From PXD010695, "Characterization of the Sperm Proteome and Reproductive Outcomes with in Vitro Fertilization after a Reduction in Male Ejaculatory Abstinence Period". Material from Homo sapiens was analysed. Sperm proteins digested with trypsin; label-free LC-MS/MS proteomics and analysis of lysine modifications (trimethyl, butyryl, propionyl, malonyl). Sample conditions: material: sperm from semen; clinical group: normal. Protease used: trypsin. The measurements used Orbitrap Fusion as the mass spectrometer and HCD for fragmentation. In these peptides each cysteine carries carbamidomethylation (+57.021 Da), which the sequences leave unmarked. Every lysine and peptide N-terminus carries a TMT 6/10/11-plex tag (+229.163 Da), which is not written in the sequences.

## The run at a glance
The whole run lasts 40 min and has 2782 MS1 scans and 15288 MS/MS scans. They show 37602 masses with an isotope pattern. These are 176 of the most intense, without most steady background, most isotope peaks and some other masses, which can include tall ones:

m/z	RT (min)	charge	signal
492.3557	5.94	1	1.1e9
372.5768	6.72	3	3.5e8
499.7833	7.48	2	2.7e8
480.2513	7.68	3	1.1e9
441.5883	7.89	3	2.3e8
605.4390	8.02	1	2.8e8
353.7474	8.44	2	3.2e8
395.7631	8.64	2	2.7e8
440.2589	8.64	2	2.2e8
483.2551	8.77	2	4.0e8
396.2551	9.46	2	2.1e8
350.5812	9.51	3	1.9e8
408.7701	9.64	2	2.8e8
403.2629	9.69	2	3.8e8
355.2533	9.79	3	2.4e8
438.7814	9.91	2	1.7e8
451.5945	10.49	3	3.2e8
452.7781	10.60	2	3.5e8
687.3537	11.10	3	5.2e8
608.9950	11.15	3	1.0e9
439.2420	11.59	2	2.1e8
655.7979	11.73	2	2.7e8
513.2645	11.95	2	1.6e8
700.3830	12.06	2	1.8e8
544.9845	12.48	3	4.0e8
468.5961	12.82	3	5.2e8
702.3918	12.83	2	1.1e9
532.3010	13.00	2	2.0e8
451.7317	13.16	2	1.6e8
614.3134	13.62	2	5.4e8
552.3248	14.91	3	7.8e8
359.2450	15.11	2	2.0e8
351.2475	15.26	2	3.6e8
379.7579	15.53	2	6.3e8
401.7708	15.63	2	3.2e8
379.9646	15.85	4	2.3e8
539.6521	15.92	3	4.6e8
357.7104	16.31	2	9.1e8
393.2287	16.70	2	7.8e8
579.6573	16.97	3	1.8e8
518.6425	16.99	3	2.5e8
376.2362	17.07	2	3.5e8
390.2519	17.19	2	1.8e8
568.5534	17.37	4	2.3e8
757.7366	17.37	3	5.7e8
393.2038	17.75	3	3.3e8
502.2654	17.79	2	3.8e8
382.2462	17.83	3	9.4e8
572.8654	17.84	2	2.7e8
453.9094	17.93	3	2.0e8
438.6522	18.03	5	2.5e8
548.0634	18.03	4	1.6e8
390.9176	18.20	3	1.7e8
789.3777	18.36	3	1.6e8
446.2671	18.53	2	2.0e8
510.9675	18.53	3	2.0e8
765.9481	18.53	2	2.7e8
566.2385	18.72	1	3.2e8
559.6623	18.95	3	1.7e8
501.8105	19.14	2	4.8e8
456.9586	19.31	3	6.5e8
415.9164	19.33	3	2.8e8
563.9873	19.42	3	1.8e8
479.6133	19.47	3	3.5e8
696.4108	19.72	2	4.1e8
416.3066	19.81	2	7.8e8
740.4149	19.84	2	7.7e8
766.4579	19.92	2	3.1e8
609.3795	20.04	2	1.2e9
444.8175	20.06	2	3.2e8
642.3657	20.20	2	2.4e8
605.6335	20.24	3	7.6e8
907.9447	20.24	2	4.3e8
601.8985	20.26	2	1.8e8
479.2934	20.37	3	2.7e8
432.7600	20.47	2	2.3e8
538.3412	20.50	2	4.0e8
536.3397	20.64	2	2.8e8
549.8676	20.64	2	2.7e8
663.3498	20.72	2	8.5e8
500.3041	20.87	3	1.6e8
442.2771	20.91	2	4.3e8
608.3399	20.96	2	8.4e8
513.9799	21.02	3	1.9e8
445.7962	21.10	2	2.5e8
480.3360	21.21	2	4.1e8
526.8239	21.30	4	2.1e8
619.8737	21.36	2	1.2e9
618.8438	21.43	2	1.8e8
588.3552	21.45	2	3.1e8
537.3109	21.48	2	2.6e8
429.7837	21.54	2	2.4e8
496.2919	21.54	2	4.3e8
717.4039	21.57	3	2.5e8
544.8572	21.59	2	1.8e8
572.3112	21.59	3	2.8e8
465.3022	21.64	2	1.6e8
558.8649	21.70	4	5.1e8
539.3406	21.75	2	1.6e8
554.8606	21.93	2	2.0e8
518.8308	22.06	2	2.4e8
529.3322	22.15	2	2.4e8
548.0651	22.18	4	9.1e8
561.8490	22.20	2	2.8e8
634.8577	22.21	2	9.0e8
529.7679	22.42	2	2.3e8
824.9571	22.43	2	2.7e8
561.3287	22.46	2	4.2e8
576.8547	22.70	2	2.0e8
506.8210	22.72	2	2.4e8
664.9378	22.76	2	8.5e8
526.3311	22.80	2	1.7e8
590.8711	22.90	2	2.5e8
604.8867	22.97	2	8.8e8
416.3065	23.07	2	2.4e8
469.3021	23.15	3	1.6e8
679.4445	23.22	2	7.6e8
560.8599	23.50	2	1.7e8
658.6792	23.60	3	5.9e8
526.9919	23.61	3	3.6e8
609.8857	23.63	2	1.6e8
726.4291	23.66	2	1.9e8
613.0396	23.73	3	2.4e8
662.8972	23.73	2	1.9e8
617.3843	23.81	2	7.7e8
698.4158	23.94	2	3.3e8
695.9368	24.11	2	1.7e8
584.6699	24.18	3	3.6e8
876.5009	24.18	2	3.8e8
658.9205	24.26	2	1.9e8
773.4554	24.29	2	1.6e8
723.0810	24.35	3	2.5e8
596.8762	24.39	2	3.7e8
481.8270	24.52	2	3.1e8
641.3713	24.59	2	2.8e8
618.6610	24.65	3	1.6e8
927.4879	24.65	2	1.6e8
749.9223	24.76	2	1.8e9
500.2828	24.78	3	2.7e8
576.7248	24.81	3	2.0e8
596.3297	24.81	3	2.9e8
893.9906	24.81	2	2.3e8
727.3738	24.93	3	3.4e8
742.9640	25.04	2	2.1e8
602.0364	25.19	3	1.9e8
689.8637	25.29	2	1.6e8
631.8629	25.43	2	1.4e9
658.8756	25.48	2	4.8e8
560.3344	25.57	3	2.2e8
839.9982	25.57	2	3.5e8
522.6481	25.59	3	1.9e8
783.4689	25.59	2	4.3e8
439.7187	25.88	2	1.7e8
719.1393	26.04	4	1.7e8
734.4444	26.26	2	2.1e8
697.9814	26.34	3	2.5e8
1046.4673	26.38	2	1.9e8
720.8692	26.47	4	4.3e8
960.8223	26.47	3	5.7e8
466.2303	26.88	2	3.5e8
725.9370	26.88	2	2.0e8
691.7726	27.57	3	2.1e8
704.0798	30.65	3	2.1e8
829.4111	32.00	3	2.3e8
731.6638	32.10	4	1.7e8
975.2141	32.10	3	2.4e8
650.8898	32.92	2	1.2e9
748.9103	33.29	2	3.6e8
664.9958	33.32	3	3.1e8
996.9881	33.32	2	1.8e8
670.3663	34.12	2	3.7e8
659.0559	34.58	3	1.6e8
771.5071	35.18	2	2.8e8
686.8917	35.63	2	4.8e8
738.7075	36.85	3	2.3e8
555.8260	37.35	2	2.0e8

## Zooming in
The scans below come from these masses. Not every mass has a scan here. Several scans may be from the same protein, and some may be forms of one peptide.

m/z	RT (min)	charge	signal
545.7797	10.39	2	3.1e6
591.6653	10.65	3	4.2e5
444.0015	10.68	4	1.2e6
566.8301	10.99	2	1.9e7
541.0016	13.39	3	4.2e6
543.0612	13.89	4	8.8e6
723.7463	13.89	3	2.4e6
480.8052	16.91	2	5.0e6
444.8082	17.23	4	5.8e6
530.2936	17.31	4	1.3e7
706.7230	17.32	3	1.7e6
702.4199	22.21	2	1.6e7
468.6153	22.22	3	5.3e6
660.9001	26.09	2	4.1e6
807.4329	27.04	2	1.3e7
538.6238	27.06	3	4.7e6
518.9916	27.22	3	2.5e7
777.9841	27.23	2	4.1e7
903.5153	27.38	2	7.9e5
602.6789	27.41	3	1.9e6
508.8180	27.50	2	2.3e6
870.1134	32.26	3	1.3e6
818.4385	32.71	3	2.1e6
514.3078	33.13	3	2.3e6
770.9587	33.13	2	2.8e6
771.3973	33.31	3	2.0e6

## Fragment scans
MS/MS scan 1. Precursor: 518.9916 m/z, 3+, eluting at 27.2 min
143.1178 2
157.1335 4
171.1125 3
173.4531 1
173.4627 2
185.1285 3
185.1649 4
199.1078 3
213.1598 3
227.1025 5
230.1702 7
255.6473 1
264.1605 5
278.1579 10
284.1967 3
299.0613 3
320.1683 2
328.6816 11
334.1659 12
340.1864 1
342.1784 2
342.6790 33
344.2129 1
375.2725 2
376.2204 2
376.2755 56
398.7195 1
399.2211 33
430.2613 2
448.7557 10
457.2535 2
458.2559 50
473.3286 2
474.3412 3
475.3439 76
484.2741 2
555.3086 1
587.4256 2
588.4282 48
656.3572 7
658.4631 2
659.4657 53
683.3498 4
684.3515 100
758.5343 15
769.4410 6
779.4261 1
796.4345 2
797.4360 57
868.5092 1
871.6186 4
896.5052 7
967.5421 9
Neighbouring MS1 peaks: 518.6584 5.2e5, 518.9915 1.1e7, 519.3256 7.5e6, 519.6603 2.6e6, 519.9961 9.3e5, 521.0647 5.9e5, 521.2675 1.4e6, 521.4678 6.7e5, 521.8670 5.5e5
Ion assignments: [(376.2755, "y1 +K"), (475.3439, "y2 +V"), (588.4282, "y3 +L"), (659.4657, "y4 +A"), (758.5343, "y5 +V"), (871.6186, "y6 +L"), (344.2129, "b2 +GG"), (458.2559, "b3 +N"), (555.3086, "b4 +P"), (684.3515, "b5 +E"), (797.4360, "b6 +L"), (896.5052, "b7 +V"), (967.5421, "b8 +A"), (779.4261, "b6-H2O"), (430.2613, "a3"), (656.3572, "a5"), (769.4410, "a6"), (868.5092, "a7"), (143.1178, "VA-CO internal"), (157.1335, "AL-CO internal"), (171.1125, "VA internal"), (185.1285, "AL internal"), (185.1649, "LV-CO internal"), (199.1078, "PE-CO internal"), (213.1598, "LV internal"), (227.1025, "PE internal"), (284.1967, "LVA internal"), (340.1864, "PEL internal"), (230.1702, "whole tag")]
Leading candidate: GGNPELVALVK - 99%

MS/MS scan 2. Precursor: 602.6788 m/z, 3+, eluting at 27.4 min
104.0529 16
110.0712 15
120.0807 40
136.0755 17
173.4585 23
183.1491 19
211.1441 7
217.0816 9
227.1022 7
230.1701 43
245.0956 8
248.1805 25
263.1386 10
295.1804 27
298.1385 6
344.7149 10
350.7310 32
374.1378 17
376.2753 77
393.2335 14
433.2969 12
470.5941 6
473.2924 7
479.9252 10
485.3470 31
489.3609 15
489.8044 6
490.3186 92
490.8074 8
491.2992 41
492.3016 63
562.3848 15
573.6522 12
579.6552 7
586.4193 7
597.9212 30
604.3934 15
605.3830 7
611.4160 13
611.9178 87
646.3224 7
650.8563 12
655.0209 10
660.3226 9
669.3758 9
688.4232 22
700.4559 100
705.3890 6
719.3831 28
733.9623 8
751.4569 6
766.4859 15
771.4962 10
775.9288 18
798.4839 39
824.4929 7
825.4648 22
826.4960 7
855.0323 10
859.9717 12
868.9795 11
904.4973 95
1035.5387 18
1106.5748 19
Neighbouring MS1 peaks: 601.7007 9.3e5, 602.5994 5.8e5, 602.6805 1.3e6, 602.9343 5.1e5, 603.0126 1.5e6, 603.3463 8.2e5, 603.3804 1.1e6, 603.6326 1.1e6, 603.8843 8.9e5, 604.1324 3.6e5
Ion assignments: [(376.2753, "y1 +K"), (490.3186, "y2 +N"), (700.4559, "y4 +PL"), (350.7310, "y4++"), (771.4962, "y5 +A"), (393.2335, "b1 +Y"), (492.3016, "b2 +V"), (688.4232, "b4 +PV"), (904.4973, "b6 +TD"), (1035.5387, "b7 +M"), (1106.5748, "b8 +A"), (473.2924, "y2-NH3"), (183.1491, "PL-CO internal"), (211.1441, "PL internal"), (217.0816, "TD internal"), (104.0529, "immonium M"), (136.0755, "immonium Y"), (230.1701, "whole tag")]
Leading candidate: YVPVTDMAPLNK - 99%

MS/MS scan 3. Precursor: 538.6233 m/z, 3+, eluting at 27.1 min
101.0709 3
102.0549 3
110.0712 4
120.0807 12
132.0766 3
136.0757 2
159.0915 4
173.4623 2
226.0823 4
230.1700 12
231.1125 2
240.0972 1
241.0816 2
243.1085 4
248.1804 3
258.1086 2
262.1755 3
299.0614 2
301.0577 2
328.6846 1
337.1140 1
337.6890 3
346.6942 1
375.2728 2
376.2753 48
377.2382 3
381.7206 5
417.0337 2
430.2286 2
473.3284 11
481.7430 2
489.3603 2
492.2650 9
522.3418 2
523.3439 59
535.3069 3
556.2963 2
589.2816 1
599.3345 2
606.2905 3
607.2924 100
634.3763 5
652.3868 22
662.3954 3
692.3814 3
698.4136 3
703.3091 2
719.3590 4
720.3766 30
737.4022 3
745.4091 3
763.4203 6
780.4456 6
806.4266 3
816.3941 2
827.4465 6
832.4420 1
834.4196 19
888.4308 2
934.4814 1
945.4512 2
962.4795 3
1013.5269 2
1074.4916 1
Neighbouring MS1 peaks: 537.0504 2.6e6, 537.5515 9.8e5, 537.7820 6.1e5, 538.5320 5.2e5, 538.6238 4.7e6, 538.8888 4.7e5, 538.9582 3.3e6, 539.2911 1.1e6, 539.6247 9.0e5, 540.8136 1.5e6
Ion assignments: [(376.2753, "y1 +K"), (523.3439, "y2 +F"), (262.1755, "y2++"), (652.3868, "y3 +E"), (780.4456, "y4 +Q"), (377.2382, "b1 +F"), (492.2650, "b2 +D"), (607.2924, "b3 +D"), (720.3766, "b4 +I"), (834.4196, "b5 +N"), (962.4795, "b6 +Q"), (634.3763, "y3-H2O"), (763.4203, "y4-NH3"), (381.7206, "y4-H2O++"), (589.2816, "b3-H2O"), (945.4512, "b6-NH3"), (1074.4916, "b7-NH3"), (692.3814, "a4"), (806.4266, "a5"), (934.4814, "a6"), (240.0972, "QE-H2O internal"), (243.1085, "NQ internal"), (258.1086, "QE internal"), (101.0709, "immonium Q"), (102.0549, "immonium E"), (120.0807, "immonium F"), (230.1700, "whole tag")]
Leading candidate: FDDINQEFK - 99%

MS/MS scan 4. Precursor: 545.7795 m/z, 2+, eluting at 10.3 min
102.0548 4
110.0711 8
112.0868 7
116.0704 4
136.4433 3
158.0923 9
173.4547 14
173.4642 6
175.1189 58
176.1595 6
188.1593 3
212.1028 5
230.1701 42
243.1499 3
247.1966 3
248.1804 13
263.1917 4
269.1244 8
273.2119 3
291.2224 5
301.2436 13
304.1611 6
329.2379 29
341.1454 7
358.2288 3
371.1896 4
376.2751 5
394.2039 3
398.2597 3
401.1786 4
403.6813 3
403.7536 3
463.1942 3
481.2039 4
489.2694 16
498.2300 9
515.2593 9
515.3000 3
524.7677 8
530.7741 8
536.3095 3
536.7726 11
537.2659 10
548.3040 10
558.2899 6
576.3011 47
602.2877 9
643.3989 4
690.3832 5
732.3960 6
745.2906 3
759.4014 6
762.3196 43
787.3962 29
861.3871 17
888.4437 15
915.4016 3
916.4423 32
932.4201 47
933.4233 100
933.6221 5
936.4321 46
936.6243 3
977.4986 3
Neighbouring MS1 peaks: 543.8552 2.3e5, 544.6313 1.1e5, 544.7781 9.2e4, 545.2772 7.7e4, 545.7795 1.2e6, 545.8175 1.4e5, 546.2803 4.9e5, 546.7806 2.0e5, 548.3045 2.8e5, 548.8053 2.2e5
Ion assignments: [(175.1189, "y1 +R"), (304.1611, "y2 +E"), (515.2593, "y4 +PN"), (602.2877, "y5 +S"), (762.3196, "y6 +C"), (329.2379, "b1 +V"), (489.2694, "b2 +C"), (576.3011, "b3 +S"), (787.3962, "b5 +PN"), (916.4423, "b6 +E"), (158.0923, "y1-NH3"), (401.1786, "y3-NH3"), (498.2300, "y4-NH3"), (745.2906, "y6-NH3"), (558.2899, "b3-H2O"), (301.2436, "a1"), (548.3040, "a3"), (759.4014, "a5"), (888.4437, "a6"), (536.7726, "p-H2O++"), (537.2659, "p-NH3++"), (212.1028, "PN internal"), (341.1454, "PNE internal"), (102.0548, "immonium E"), (112.0868, "immonium R-NH3"), (230.1701, "whole tag")]
Leading candidate: VCSPNER - 95%

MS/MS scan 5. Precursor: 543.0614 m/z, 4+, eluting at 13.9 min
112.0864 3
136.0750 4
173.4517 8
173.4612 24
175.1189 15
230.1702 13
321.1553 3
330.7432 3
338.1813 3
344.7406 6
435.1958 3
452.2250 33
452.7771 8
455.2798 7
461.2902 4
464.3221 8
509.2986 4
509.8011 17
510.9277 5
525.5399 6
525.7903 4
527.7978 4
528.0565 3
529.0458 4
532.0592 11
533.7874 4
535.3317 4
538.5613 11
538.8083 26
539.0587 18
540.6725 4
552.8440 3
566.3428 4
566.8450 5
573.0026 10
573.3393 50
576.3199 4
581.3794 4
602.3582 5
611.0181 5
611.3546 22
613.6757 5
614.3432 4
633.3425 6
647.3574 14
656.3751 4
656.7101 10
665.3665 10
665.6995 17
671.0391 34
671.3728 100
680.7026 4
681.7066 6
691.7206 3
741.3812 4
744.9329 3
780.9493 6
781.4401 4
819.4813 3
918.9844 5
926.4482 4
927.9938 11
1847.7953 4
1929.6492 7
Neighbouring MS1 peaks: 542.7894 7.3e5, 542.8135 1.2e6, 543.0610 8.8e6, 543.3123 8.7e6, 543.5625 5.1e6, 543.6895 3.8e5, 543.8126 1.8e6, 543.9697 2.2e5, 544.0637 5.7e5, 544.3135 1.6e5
Ion assignments: [(175.1189, "y1 +R"), (338.1813, "y2 +Y"), (452.2250, "y3 +N"), (576.3199, "y7++"), (633.3425, "y8++ +N"), (741.3812, "y10++ +SE"), (613.6757, "y11+++ +K"), (344.7406, "b2++ +TK"), (452.7771, "b4++ +SE"), (509.8011, "b5++ +N"), (566.3428, "b6++ +I"), (573.3393, "b9+++ +NKD"), (611.3546, "b10+++ +N"), (321.1553, "y2-NH3"), (435.1958, "y3-NH3"), (538.5613, "p-H2O++++"), (538.8083, "p-NH3++++"), (112.0864, "immonium R-NH3"), (136.0750, "immonium Y"), (230.1702, "whole tag"), (539.0587, "p-NH3++++ isotope"), (566.8450, "b6++ isotope")]
Leading candidate: TKSENINKDNYR - 99%

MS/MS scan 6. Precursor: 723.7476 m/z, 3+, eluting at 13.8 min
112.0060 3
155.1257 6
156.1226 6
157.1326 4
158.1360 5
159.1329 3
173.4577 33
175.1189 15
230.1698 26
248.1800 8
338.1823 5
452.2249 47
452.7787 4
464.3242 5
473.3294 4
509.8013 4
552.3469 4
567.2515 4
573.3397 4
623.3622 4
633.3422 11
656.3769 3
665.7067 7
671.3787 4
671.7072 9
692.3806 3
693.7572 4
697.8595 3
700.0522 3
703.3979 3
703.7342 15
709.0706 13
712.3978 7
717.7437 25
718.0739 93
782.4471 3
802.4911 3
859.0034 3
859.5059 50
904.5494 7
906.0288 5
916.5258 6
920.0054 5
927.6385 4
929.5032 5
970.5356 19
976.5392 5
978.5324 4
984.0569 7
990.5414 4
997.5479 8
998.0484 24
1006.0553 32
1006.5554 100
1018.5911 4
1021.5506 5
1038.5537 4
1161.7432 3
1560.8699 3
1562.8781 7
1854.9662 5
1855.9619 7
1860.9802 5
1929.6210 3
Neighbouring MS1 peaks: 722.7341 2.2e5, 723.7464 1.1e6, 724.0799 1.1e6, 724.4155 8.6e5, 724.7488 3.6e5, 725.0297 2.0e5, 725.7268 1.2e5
Same neutral mass as scan 5, at another charge and at about the same time. The peaks in common include that scan's b4++, b5++, y1, y2, y3 and y8++.
Ion assignments: [(175.1189, "y1 +R"), (338.1823, "y2 +Y"), (452.2249, "y3 +N"), (567.2515, "y4 +D"), (1038.5537, "y6 +NK"), (633.3422, "y8++ +NI"), (697.8595, "y9++ +E"), (920.0054, "y11++ +KS"), (904.5494, "b4"), (452.7787, "b4++"), (1018.5911, "b5 +N"), (509.8013, "b5++"), (623.3622, "b7++ +IN"), (859.5059, "b9++ +KD"), (916.5258, "b10++ +N"), (717.7437, "p-H2O+++"), (718.0739, "p-NH3+++"), (230.1698, "whole tag")]
Leading candidate: TKSENINKDNYR - 99%

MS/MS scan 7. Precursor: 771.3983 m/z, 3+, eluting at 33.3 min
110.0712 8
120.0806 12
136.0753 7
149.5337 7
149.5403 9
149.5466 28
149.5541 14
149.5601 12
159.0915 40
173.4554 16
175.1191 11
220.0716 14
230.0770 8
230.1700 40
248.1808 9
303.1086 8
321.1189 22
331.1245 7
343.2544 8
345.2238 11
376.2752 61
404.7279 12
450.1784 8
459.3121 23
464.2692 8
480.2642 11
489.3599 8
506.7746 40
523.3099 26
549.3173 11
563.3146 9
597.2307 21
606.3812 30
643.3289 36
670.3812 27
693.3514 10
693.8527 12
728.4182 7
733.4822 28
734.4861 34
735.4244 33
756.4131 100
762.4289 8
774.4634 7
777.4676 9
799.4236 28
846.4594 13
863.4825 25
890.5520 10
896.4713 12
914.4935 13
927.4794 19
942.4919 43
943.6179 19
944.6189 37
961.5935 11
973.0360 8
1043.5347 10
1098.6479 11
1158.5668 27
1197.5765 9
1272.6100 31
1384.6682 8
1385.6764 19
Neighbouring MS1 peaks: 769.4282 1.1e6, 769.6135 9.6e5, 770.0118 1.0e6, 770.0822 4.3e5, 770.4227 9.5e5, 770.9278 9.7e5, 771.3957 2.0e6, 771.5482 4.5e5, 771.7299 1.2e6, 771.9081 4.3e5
Ion assignments: [(376.2752, "y1 +K"), (523.3099, "y2 +M[+15.9949]"), (670.3812, "y3 +F"), (799.4236, "y4 +E"), (927.4794, "y5 +Q"), (480.2642, "b2 +YS"), (643.3289, "b3 +Y"), (756.4131, "b4 +L"), (942.4919, "b5 +W"), (1043.5347, "b6 +T"), (1158.5668, "b7 +D"), (1272.6100, "b8 +N"), (459.3121, "y2-CH4SO"), (606.3812, "y3-CH4SO"), (735.4244, "y4-CH4SO"), (863.4825, "y5-CH4SO"), (728.4182, "a4"), (914.4935, "a5"), (230.0770, "DN internal"), (331.1245, "TDN internal"), (120.0806, "immonium F"), (136.0753, "immonium Y"), (159.0915, "immonium W"), (230.1700, "whole tag")]
Leading candidate: YSYLWTDNLQEFM[+15.9949]K - 99%

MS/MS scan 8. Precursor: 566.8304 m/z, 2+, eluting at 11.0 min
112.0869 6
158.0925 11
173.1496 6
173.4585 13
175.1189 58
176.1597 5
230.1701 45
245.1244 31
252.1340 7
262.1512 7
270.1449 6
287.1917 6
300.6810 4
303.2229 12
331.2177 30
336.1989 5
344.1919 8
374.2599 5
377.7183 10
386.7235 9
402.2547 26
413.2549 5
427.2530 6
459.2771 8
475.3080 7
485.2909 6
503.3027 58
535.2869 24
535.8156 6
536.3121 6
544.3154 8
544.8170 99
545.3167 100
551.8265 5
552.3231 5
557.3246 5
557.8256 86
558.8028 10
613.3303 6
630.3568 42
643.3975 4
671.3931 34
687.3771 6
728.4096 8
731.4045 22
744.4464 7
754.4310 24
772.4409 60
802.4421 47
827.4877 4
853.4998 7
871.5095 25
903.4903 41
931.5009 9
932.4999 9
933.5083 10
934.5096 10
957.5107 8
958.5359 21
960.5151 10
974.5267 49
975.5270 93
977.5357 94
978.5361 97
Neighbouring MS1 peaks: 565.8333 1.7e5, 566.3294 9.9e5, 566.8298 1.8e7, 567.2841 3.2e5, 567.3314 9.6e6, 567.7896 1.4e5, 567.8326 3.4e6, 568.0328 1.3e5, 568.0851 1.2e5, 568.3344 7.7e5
Ion assignments: [(175.1189, "y1 +R"), (262.1512, "y2 +S"), (630.3568, "y6"), (731.4045, "y7 +T"), (802.4421, "y8 +A"), (331.2177, "b1 +T"), (402.2547, "b2 +A"), (503.3027, "b3 +T"), (671.3931, "b5 +PA"), (772.4409, "b6 +T"), (871.5095, "b7 +V"), (958.5359, "b8 +S"), (158.0925, "y1-NH3"), (245.1244, "y2-NH3"), (344.1919, "y3-NH3"), (613.3303, "y6-NH3"), (485.2909, "b3-H2O"), (754.4310, "b6-H2O"), (853.4998, "b7-H2O"), (303.2229, "a1"), (374.2599, "a2"), (475.3080, "a3"), (643.3975, "a5"), (744.4464, "a6"), (557.8256, "p-H2O++"), (252.1340, "ATP-H2O internal"), (270.1449, "ATP internal"), (112.0869, "immonium R-NH3"), (230.1701, "whole tag")]
Leading candidate: TATPATVSR - 99%

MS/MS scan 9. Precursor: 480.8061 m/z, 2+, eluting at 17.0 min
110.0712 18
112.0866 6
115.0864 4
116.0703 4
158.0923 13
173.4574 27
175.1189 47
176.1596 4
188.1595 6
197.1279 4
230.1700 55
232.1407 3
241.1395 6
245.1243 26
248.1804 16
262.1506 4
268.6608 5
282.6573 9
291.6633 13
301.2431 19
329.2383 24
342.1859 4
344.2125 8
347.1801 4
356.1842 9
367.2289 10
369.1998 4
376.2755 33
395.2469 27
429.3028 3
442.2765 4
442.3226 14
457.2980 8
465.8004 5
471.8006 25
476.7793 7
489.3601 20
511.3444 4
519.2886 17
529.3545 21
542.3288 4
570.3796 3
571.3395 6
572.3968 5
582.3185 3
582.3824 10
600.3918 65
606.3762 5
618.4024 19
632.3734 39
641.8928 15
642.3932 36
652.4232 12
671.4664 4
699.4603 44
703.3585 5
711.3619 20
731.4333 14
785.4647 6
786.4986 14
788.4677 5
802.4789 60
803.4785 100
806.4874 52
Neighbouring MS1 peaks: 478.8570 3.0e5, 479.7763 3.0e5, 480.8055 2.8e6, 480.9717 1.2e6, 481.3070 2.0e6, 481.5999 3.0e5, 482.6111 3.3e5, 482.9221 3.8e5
Ion assignments: [(175.1189, "y1 +R"), (262.1506, "y2 +S"), (519.2886, "y5 +SAV"), (632.3734, "y6 +I"), (329.2383, "b1 +V"), (442.3226, "b2 +I"), (529.3545, "b3 +S"), (600.3918, "b4 +A"), (699.4603, "b5 +V"), (786.4986, "b6 +S"), (158.0923, "y1-NH3"), (245.1243, "y2-NH3"), (511.3444, "b3-H2O"), (582.3824, "b4-H2O"), (301.2431, "a1"), (572.3968, "a4"), (671.4664, "a5"), (471.8006, "p-H2O++"), (112.0866, "immonium R-NH3"), (230.1700, "whole tag")]
Leading candidate: VISAVSR - 99%

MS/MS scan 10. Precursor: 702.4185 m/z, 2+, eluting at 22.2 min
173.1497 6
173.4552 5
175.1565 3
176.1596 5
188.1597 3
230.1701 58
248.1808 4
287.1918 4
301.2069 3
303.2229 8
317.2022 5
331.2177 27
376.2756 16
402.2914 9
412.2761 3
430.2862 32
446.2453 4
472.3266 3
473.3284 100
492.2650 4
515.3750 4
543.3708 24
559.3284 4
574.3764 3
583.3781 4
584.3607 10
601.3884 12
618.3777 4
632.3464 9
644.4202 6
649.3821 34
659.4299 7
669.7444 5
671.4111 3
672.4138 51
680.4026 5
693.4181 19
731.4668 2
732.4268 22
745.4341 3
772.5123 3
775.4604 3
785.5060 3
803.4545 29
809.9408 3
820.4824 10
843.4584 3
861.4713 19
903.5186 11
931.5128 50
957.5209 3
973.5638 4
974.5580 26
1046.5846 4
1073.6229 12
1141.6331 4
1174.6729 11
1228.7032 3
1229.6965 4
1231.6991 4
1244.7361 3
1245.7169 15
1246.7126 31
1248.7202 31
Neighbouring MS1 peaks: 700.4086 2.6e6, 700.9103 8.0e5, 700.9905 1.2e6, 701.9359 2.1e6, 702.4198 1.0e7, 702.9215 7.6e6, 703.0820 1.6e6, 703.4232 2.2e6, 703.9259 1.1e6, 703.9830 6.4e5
Ion assignments: [(376.2756, "y1 +K"), (473.3284, "y2 +P"), (601.3884, "y3 +Q"), (732.4268, "y4 +M"), (861.4713, "y5 +E"), (974.5580, "y6 +L"), (1073.6229, "y7 +V"), (331.2177, "b1 +T"), (430.2862, "b2 +V"), (543.3708, "b3 +L"), (672.4138, "b4 +E"), (803.4545, "b5 +M"), (931.5128, "b6 +Q"), (583.3781, "y3-H2O"), (584.3607, "y3-NH3"), (843.4584, "y5-H2O"), (957.5209, "y6-NH3"), (412.2761, "b2-H2O"), (303.2229, "a1"), (402.2914, "a2"), (515.3750, "a3"), (644.4202, "a4"), (775.4604, "a5"), (903.5186, "a6"), (693.4181, "p-H2O++"), (230.1701, "whole tag")]
Leading candidate: TVLEMQPK - 99%
Looks chimeric with: SISDIPVSK, 2+, precursor 702.43. Ions: b4 632.3464, y4 659.4299, b5 745.4341, y5 772.5123

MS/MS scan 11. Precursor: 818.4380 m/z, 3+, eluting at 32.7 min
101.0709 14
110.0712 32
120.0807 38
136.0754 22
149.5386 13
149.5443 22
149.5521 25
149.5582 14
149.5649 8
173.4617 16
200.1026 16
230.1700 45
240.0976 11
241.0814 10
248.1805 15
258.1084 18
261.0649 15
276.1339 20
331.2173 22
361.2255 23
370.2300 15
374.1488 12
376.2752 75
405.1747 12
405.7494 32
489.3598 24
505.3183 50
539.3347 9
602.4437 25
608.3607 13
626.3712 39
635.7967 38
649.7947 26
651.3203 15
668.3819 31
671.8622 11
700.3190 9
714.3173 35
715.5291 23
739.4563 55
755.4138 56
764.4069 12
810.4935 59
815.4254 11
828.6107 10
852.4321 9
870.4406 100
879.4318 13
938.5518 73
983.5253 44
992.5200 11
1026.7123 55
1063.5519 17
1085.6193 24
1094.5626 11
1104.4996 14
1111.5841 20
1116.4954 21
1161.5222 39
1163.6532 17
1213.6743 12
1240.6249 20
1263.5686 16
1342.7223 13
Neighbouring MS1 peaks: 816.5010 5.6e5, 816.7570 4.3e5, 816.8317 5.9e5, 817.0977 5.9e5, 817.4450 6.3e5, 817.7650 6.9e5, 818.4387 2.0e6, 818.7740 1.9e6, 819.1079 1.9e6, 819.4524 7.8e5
Ion assignments: [(376.2752, "y1 +K"), (505.3183, "y2 +E"), (668.3819, "y3 +Y"), (755.4138, "y4 +S"), (870.4406, "y5 +D"), (983.5253, "y6 +I"), (1111.5841, "y7 +Q"), (1240.6249, "y8 +E"), (331.2173, "b1 +T"), (626.3712, "b4 +PPT"), (739.4563, "b5 +L"), (810.4935, "b6 +A"), (938.5518, "b7 +Q"), (1085.6193, "b8 +F"), (1213.6743, "b9 +Q"), (1342.7223, "b10 +E"), (852.4321, "y5-H2O"), (1094.5626, "y7-NH3"), (608.3607, "b4-H2O"), (200.1026, "AQ internal"), (240.0976, "QE-H2O internal"), (258.1084, "QE internal"), (276.1339, "QF internal"), (405.1747, "FQE internal"), (101.0709, "immonium Q"), (120.0807, "immonium F"), (136.0754, "immonium Y"), (230.1700, "whole tag")]
Leading candidate: TPPTLAQFQEQIDSYEK - 99%

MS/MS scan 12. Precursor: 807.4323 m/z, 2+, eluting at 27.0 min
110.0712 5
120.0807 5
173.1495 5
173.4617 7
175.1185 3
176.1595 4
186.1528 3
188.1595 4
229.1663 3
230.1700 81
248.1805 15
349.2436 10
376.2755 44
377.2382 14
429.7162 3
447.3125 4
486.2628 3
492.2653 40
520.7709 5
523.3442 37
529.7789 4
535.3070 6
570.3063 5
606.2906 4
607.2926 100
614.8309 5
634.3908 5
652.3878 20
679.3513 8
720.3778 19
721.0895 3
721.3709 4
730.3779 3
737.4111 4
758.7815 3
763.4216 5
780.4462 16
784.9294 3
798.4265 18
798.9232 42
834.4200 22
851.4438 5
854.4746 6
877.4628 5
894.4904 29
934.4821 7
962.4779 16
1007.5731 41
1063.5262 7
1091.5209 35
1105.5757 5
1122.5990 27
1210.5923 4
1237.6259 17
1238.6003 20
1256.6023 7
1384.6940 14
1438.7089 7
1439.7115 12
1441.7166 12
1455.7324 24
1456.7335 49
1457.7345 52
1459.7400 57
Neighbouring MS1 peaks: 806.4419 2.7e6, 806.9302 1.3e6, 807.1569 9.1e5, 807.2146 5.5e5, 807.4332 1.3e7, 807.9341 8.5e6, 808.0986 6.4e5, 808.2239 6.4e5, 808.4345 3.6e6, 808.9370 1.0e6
Same neutral mass as scan 3, at another charge and at about the same time. The peaks in common include scan 3's b3, b4, b5, b6, y1, y2, y3 and y4.
Ion assignments: [(376.2755, "y1 +K"), (523.3442, "y2 +F"), (652.3878, "y3 +E"), (780.4462, "y4 +Q"), (894.4904, "y5 +N"), (1007.5731, "y6 +I"), (1122.5990, "y7 +D"), (1237.6259, "y8 +D"), (377.2382, "b1 +F"), (492.2653, "b2 +D"), (607.2926, "b3 +D"), (720.3778, "b4 +I"), (834.4200, "b5 +N"), (962.4779, "b6 +Q"), (1091.5209, "b7 +E"), (1238.6003, "b8 +F"), (763.4216, "y4-NH3"), (877.4628, "y5-NH3"), (1105.5757, "y7-NH3"), (349.2436, "a1"), (934.4821, "a6"), (1063.5262, "a7"), (1210.5923, "a8"), (798.4265, "p-H2O++"), (798.9232, "p-NH3++"), (120.0807, "immonium F"), (230.1700, "whole tag")]
Leading candidate: FDDINQEFK - 99%

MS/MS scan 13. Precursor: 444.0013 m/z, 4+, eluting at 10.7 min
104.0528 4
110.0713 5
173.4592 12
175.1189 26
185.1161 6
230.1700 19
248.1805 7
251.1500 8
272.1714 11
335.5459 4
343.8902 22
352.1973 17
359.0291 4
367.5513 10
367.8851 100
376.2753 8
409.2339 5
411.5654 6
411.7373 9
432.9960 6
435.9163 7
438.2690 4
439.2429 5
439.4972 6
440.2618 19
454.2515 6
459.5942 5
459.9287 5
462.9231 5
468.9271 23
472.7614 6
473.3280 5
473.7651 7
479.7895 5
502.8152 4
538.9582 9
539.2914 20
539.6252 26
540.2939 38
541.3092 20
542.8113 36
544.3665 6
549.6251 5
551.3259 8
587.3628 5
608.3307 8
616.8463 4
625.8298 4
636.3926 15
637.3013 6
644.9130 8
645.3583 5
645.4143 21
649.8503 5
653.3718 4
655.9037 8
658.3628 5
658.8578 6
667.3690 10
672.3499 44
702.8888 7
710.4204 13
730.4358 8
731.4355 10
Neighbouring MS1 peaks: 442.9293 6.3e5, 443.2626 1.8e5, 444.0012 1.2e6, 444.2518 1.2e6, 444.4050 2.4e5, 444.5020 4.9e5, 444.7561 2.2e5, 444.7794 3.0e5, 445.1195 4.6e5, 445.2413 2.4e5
Ion assignments: [(175.1189, "y1 +R"), (272.1714, "y2 +P"), (185.1161, "y3++ +P"), (440.2618, "y4 +A"), (541.3092, "y5 +T"), (672.3499, "y6 +M"), (551.3259, "b5++"), (367.8851, "b5+++"), (616.8463, "b6++ +M"), (411.5654, "b6+++"), (667.3690, "b7++ +T"), (702.8888, "b8++ +A"), (468.9271, "b8+++"), (352.1973, "y3-NH3"), (542.8113, "b5-NH3++"), (608.3307, "b6-NH3++"), (658.3628, "b7-H2O++"), (658.8578, "b7-NH3++"), (439.4972, "p-H2O++++"), (104.0528, "immonium M"), (230.1700, "whole tag")]
Leading candidate: KNREDMTAPPR - 99%

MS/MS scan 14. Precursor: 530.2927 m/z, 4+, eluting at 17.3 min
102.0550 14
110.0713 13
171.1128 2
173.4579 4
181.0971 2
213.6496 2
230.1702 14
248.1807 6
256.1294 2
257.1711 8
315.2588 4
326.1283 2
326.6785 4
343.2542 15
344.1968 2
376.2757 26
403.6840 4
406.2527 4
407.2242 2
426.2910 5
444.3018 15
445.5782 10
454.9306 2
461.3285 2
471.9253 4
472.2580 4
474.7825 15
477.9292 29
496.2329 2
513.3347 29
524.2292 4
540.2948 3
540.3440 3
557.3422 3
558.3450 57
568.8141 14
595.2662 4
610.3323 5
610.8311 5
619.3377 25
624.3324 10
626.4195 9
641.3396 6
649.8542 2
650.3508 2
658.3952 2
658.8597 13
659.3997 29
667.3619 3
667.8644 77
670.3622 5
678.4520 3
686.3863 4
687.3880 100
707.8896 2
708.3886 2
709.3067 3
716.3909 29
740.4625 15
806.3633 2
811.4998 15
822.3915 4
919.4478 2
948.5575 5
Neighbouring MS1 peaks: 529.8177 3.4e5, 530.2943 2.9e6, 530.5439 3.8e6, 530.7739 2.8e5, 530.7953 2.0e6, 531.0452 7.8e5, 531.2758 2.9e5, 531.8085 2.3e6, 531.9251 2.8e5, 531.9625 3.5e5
Ion assignments: [(376.2757, "y1 +K"), (513.3347, "y2 +H"), (257.1711, "y2++"), (626.4195, "y3 +L"), (740.4625, "y4 +N"), (811.4998, "y5 +A"), (406.2527, "y5++"), (948.5575, "y6 +H"), (474.7825, "y6++"), (568.8141, "y8++ +GM"), (619.3377, "y9++ +T"), (667.8644, "y10++ +P"), (445.5782, "y10+++"), (716.3909, "y11++ +P"), (477.9292, "y11+++"), (343.2542, "b1 +I"), (444.3018, "b2 +T"), (558.3450, "b3 +N"), (687.3880, "b4 +E"), (610.3323, "y9-H2O++"), (658.8597, "y10-H2O++"), (426.2910, "b2-H2O"), (670.3622, "b4-NH3"), (315.2588, "a1"), (256.1294, "PTG internal"), (326.1283, "GMH internal"), (524.2292, "PTGMH internal"), (595.2662, "PTGMHA internal"), (102.0550, "immonium E"), (110.0713, "immonium H"), (230.1702, "whole tag"), (610.8311, "y9-H2O++ isotope")]
Leading candidate: ITNEPPTGMHANLHK - 99%

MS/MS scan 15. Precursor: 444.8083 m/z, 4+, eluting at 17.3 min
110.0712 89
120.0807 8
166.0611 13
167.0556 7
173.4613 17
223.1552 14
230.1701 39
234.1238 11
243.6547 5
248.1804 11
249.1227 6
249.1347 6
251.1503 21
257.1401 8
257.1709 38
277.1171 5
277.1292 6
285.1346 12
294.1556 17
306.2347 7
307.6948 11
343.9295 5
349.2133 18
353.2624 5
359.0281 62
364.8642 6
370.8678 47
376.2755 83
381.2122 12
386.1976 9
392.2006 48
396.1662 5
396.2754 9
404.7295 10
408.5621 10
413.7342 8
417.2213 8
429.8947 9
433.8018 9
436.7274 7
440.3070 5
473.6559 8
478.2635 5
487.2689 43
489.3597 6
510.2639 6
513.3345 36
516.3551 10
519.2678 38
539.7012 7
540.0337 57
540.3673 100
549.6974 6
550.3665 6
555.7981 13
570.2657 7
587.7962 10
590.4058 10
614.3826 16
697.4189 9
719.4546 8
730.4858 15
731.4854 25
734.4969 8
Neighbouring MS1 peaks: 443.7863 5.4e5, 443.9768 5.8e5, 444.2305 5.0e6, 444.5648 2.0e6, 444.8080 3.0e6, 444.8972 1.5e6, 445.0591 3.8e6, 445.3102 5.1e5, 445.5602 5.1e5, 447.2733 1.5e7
Ion assignments: [(376.2755, "y1 +K"), (489.3597, "y2 +L"), (590.4058, "y3 +T"), (719.4546, "y4 +E"), (353.2624, "b3+++ +KKI"), (396.2754, "b4+++ +E"), (440.3070, "p-H2O++++"), (230.1701, "whole tag")]
Leading candidate: KKIETLK - 55%

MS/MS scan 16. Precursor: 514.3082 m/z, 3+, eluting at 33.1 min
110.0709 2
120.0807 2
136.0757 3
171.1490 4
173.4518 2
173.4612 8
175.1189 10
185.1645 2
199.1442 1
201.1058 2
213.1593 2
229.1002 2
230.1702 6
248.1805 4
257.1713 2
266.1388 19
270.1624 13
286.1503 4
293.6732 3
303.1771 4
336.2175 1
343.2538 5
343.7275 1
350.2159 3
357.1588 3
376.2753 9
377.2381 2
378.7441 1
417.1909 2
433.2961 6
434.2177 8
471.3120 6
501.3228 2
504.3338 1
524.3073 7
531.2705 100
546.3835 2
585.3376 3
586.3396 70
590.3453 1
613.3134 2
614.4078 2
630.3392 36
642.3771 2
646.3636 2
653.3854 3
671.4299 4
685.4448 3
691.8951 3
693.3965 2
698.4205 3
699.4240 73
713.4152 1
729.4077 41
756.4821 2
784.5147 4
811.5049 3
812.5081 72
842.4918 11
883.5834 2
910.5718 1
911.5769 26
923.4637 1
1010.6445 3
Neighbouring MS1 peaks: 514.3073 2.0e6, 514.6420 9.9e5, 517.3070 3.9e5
Ion assignments: [(175.1189, "y1 +R"), (303.1771, "y2 +Q"), (434.2177, "y3 +M"), (531.2705, "y4 +P"), (266.1388, "y4++"), (630.3392, "y5 +V"), (729.4077, "y6 +V"), (842.4918, "y7 +L"), (343.2538, "b1 +L"), (471.3120, "b2 +Q"), (586.3396, "b3 +D"), (699.4240, "b4 +L"), (812.5081, "b5 +L"), (911.5769, "b6 +V"), (1010.6445, "b7 +V"), (286.1503, "y2-NH3"), (417.1909, "y3-NH3"), (613.3134, "y5-NH3"), (671.4299, "a4"), (784.5147, "a5"), (883.5834, "a6"), (171.1490, "VV-CO internal"), (185.1645, "LV-CO internal"), (199.1442, "VV internal"), (201.1058, "PM-CO internal"), (213.1593, "LV internal"), (229.1002, "PM internal"), (357.1588, "PMQ internal"), (230.1702, "whole tag")]
Leading candidate: LQDLLVVPMQR - 99%

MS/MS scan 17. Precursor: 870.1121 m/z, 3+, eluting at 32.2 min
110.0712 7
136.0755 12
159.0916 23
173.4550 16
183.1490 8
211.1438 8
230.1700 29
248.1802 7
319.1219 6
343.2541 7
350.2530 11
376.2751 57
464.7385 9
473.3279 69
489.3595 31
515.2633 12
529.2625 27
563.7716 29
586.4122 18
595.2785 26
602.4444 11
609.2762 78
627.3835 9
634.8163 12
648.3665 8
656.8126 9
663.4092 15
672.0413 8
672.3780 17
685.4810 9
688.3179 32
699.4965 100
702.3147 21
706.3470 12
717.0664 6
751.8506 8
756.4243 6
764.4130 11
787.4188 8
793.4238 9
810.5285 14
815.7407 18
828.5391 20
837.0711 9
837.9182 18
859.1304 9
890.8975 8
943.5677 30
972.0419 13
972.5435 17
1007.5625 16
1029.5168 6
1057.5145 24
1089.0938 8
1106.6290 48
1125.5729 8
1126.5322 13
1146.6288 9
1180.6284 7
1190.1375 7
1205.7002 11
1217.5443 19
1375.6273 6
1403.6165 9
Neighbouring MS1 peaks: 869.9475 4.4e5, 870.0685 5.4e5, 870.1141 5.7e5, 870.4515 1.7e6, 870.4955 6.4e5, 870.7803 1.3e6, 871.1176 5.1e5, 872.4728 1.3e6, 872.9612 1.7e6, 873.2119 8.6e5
Ion assignments: [(376.2751, "y1 +K"), (489.3595, "y2 +L"), (602.4444, "y3 +L"), (699.4965, "y4 +P"), (350.2530, "y4++"), (828.5391, "y5 +E"), (943.5677, "y6 +D"), (1106.6290, "y7 +Y"), (1205.7002, "y8 +V"), (343.2541, "b1 +L"), (627.3835, "b3 +FH"), (756.4243, "b4 +E"), (464.7385, "b6++ +DG"), (1057.5145, "b7 +E"), (529.2625, "b7++"), (1217.5443, "b8 +C"), (609.2762, "b8++"), (1403.6165, "b9 +W"), (702.3147, "b9++"), (751.8506, "b10++ +V"), (890.8975, "b12++ +YD"), (810.5285, "y5-H2O"), (1029.5168, "a7"), (1375.6273, "a9"), (183.1490, "PL-CO internal"), (211.1438, "PL internal"), (110.0712, "immonium H"), (136.0755, "immonium Y"), (159.0916, "immonium W"), (230.1700, "whole tag")]
Leading candidate: LFHEDGECWVYDEPLLK - 99%

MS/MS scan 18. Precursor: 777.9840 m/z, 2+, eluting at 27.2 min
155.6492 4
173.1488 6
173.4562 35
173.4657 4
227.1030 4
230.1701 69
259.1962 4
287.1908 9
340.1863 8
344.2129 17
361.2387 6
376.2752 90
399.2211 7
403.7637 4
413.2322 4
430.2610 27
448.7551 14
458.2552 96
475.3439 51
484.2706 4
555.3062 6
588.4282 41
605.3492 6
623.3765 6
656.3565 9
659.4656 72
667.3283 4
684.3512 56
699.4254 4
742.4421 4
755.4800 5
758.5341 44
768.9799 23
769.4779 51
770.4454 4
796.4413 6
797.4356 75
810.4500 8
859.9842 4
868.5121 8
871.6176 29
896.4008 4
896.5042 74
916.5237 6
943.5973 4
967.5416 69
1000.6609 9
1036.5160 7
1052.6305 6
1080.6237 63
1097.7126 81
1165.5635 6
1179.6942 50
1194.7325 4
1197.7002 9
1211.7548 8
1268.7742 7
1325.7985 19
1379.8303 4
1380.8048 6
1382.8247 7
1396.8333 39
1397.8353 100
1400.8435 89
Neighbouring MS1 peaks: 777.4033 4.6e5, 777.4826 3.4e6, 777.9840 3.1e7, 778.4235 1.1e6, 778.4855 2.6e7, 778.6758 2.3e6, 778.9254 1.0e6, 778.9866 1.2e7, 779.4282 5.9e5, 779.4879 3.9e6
Same neutral mass as scan 1, in a different charge state and at about the same time. Shared peaks include scan 1's b7, b8, y1, y2, y3, y4, y5 and y6.
Ion assignments: [(376.2752, "y1 +K"), (475.3439, "y2 +V"), (588.4282, "y3 +L"), (659.4656, "y4 +A"), (758.5341, "y5 +V"), (871.6176, "y6 +L"), (1000.6609, "y7 +E"), (1097.7126, "y8 +P"), (1211.7548, "y9 +N"), (1268.7742, "y10 +G"), (287.1908, "b1 +G"), (344.2129, "b2 +G"), (458.2552, "b3 +N"), (555.3062, "b4 +P"), (684.3512, "b5 +E"), (797.4356, "b6 +L"), (896.5042, "b7 +V"), (967.5416, "b8 +A"), (1080.6237, "b9 +L"), (1179.6942, "b10 +V"), (1194.7325, "y9-NH3"), (667.3283, "b5-NH3"), (259.1962, "a1"), (430.2610, "a3"), (656.3565, "a5"), (868.5121, "a7"), (1052.6305, "a9"), (768.9799, "p-H2O++"), (769.4779, "p-NH3++"), (227.1030, "PE internal"), (340.1863, "PEL internal"), (623.3765, "PELVAL internal"), (230.1701, "whole tag")]
Leading candidate: GGNPELVALVK - 99%

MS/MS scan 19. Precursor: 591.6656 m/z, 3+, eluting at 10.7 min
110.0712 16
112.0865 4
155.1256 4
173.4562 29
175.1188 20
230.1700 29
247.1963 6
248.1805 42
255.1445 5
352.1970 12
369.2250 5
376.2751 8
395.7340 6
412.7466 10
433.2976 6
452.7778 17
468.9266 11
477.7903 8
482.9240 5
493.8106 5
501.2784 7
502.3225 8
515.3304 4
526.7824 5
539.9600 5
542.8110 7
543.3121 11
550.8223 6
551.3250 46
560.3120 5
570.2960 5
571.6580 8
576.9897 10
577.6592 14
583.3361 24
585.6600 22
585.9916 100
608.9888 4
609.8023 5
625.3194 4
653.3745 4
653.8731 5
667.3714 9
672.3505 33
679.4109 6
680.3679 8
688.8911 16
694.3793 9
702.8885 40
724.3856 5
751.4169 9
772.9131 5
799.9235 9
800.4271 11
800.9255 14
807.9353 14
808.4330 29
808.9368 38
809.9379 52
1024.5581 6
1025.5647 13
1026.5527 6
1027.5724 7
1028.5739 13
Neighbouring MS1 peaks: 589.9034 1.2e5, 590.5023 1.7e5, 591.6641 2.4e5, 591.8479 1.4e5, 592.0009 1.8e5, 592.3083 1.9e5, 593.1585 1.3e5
The same neutral mass as scan 13, at another charge and at about the same time. Shared peaks include that scan's b5++, b7++, b8++, y1 and y6.
Ion assignments: [(175.1188, "y1 +R"), (369.2250, "y3 +PP"), (672.3505, "y6 +MTA"), (493.8106, "b4++"), (551.3250, "b5++ +D"), (667.3714, "b7++ +MT"), (702.8885, "b8++ +A"), (751.4169, "b9++ +P"), (255.1445, "y2-NH3"), (352.1970, "y3-NH3"), (542.8110, "b5-NH3++"), (694.3793, "b8-NH3++"), (585.6600, "p-H2O+++"), (585.9916, "p-NH3+++"), (112.0865, "immonium R-NH3"), (230.1700, "whole tag")]
Leading candidate: KNREDMTAPPR - 99%

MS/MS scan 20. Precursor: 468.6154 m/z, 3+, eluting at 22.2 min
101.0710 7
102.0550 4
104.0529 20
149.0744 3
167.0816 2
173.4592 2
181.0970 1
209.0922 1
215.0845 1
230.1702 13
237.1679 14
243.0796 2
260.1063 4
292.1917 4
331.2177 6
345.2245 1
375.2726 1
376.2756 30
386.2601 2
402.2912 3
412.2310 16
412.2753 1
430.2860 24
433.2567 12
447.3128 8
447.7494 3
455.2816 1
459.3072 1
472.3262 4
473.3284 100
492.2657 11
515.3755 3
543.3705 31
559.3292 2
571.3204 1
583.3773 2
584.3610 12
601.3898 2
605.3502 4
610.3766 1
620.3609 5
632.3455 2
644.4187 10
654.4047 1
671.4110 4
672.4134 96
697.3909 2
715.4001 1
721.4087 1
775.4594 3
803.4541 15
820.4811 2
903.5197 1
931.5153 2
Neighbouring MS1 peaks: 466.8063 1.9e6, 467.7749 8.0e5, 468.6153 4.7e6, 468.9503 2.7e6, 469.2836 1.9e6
The same neutral mass as scan 10, at another charge and at about the same time. The peaks in common include scan 10's b2, b3, b4, b5, b6, y1, y2 and y3.
Ion assignments: [(376.2756, "y1 +K"), (473.3284, "y2 +P"), (237.1679, "y2++"), (601.3898, "y3 +Q"), (331.2177, "b1 +T"), (430.2860, "b2 +V"), (543.3705, "b3 +L"), (672.4134, "b4 +E"), (803.4541, "b5 +M"), (931.5153, "b6 +Q"), (583.3773, "y3-H2O"), (584.3610, "y3-NH3"), (715.4001, "y4-NH3"), (412.2753, "b2-H2O"), (654.4047, "b4-H2O"), (402.2912, "a2"), (515.3755, "a3"), (644.4187, "a4"), (775.4594, "a5"), (903.5197, "a6"), (260.1063, "MQ internal"), (101.0710, "immonium Q"), (102.0550, "immonium E"), (104.0529, "immonium M"), (230.1702, "whole tag")]
Leading candidate: TVLEMQPK - 99%

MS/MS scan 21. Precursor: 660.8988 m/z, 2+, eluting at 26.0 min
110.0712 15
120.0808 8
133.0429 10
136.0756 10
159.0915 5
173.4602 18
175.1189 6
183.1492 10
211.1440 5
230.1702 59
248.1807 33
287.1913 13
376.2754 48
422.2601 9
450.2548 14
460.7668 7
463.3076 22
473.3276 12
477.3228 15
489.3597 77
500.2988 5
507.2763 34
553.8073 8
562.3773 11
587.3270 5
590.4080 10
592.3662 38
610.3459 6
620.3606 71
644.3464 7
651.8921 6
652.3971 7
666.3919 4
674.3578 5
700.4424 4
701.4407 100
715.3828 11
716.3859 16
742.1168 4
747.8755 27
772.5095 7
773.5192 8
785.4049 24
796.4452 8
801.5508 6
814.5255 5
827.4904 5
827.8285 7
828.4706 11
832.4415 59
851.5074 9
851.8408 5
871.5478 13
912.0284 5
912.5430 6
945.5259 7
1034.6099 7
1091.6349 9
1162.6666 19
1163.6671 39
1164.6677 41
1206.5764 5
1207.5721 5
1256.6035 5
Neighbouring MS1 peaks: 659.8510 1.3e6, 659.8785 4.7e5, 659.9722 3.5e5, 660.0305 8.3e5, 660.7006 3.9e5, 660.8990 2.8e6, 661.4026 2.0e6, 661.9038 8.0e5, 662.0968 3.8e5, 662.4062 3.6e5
Ion assignments: [(376.2754, "y1 +K"), (489.3597, "y2 +L"), (701.4407, "y4 +PD"), (814.5255, "y5 +I"), (871.5478, "y6 +G"), (1034.6099, "y7 +Y"), (287.1913, "b1 +G"), (450.2548, "b2 +Y"), (507.2763, "b3 +G"), (620.3606, "b4 +I"), (832.4415, "b6 +PD"), (945.5259, "b7 +L"), (422.2601, "a2"), (592.3662, "a4"), (651.8921, "p-H2O++"), (183.1492, "IP-CO internal"), (211.1440, "IP internal"), (136.0756, "immonium Y"), (230.1702, "whole tag"), (652.3971, "p-H2O++ isotope")]
Leading candidate: GYGIPDLK - 99%

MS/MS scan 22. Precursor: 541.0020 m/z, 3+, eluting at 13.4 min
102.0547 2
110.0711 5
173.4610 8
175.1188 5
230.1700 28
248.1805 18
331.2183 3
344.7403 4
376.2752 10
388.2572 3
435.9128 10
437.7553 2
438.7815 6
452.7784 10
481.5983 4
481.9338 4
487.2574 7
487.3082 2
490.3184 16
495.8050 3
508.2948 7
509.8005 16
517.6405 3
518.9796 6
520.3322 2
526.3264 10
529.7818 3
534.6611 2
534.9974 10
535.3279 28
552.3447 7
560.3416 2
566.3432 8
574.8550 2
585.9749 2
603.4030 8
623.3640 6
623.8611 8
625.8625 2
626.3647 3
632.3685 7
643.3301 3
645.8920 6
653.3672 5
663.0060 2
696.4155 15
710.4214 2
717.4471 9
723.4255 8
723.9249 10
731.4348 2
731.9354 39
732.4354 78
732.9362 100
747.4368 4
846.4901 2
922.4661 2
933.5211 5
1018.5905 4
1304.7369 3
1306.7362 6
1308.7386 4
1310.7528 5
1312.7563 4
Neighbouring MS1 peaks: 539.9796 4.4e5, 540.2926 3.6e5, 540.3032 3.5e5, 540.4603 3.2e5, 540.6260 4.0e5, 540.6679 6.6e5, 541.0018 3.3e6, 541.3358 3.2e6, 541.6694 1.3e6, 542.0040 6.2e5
Relative to scan 5, this peptide measures about 548.23 Da lighter. The peaks in common include that scan's b2++, b4++, b5++ and b6++.
Ion assignments: [(376.2752, "y1 +K"), (490.3184, "y2 +N"), (603.4030, "y3 +I"), (717.4471, "y4 +N"), (846.4901, "y5 +E"), (933.5211, "y6 +S"), (645.8920, "y7++ +K"), (331.2183, "b1 +T"), (344.7403, "b2++ +K"), (388.2572, "b3++ +S"), (452.7784, "b4++ +E"), (1018.5905, "b5 +N"), (509.8005, "b5++"), (566.3432, "b6++ +I"), (623.3640, "b7++ +N"), (534.9974, "p-H2O+++"), (535.3279, "p-NH3+++"), (102.0547, "immonium E"), (230.1700, "whole tag"), (623.8611, "b7++ isotope")]
Leading candidate: TKSENINK - 99%

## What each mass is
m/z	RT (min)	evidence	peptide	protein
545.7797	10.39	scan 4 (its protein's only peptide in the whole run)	VCSPNER	RABGAP1 (rests on one peptide)
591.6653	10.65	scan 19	KNREDMTAPPR	DNAH17
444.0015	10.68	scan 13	KNREDMTAPPR	DNAH17
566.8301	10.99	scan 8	TATPATVSR	DNAH17 (or a close relative)
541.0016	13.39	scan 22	TKSENINK	DNAH17
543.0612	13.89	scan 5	TKSENINKDNYR	DNAH17
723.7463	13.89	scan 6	TKSENINKDNYR	DNAH17
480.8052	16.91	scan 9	VISAVSR	VAV2
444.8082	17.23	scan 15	KKIETLK (uncertain)	OSBPL9, if the peptide is right
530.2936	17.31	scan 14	ITNEPPTGMHANLHK	DNAH17 (or a close relative)
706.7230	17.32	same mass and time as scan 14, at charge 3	ITNEPPTGMHANLHK	DNAH17 (or a close relative)
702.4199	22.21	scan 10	TVLEMQPK	DNAH17
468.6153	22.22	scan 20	TVLEMQPK	DNAH17
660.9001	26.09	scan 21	GYGIPDLK	DNAH17
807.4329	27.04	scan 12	FDDINQEFK	DNAH17
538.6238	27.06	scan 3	FDDINQEFK	DNAH17
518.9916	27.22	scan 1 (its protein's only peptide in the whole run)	GGNPELVALVK	GGPS1 (rests on one peptide)
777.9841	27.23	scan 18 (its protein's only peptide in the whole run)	GGNPELVALVK	GGPS1 (rests on one peptide)
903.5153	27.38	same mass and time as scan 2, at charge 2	YVPVTDMAPLNK	DNAH17
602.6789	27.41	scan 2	YVPVTDMAPLNK	DNAH17
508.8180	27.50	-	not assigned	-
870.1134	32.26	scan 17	LFHEDGECWVYDEPLLK	OSBPL9
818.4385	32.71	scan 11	TPPTLAQFQEQIDSYEK	DNAH17
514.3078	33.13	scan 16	LQDLLVVPMQR	VAV2
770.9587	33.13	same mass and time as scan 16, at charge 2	LQDLLVVPMQR	VAV2
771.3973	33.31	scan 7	YSYLWTDNLQEFM[+15.9949]K	DNAH17

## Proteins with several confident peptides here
- Scans 2, 3, 5, 6, 7, 8, 10, 11, 12, 13, 14, 19, 20, 21 and 22: 11 peptides of Dynein axonemal heavy chain 17 (DNAH17, Q9UFH2). These scans cover residues 82-93, 990-1003, 1028-1044, 1520-1528, 2250-2258, 2744-2755, 2830-2837, 3990-4004, 4174-4181 and 4359-4369 of its 4462 residues. 2 of the peptides could also come from a close relative.
- Scans 9 and 16: 2 peptides of Guanine nucleotide exchange factor VAV2 (VAV2, P52735). These scans cover residues 108-114 and 325-335 of its 878 residues.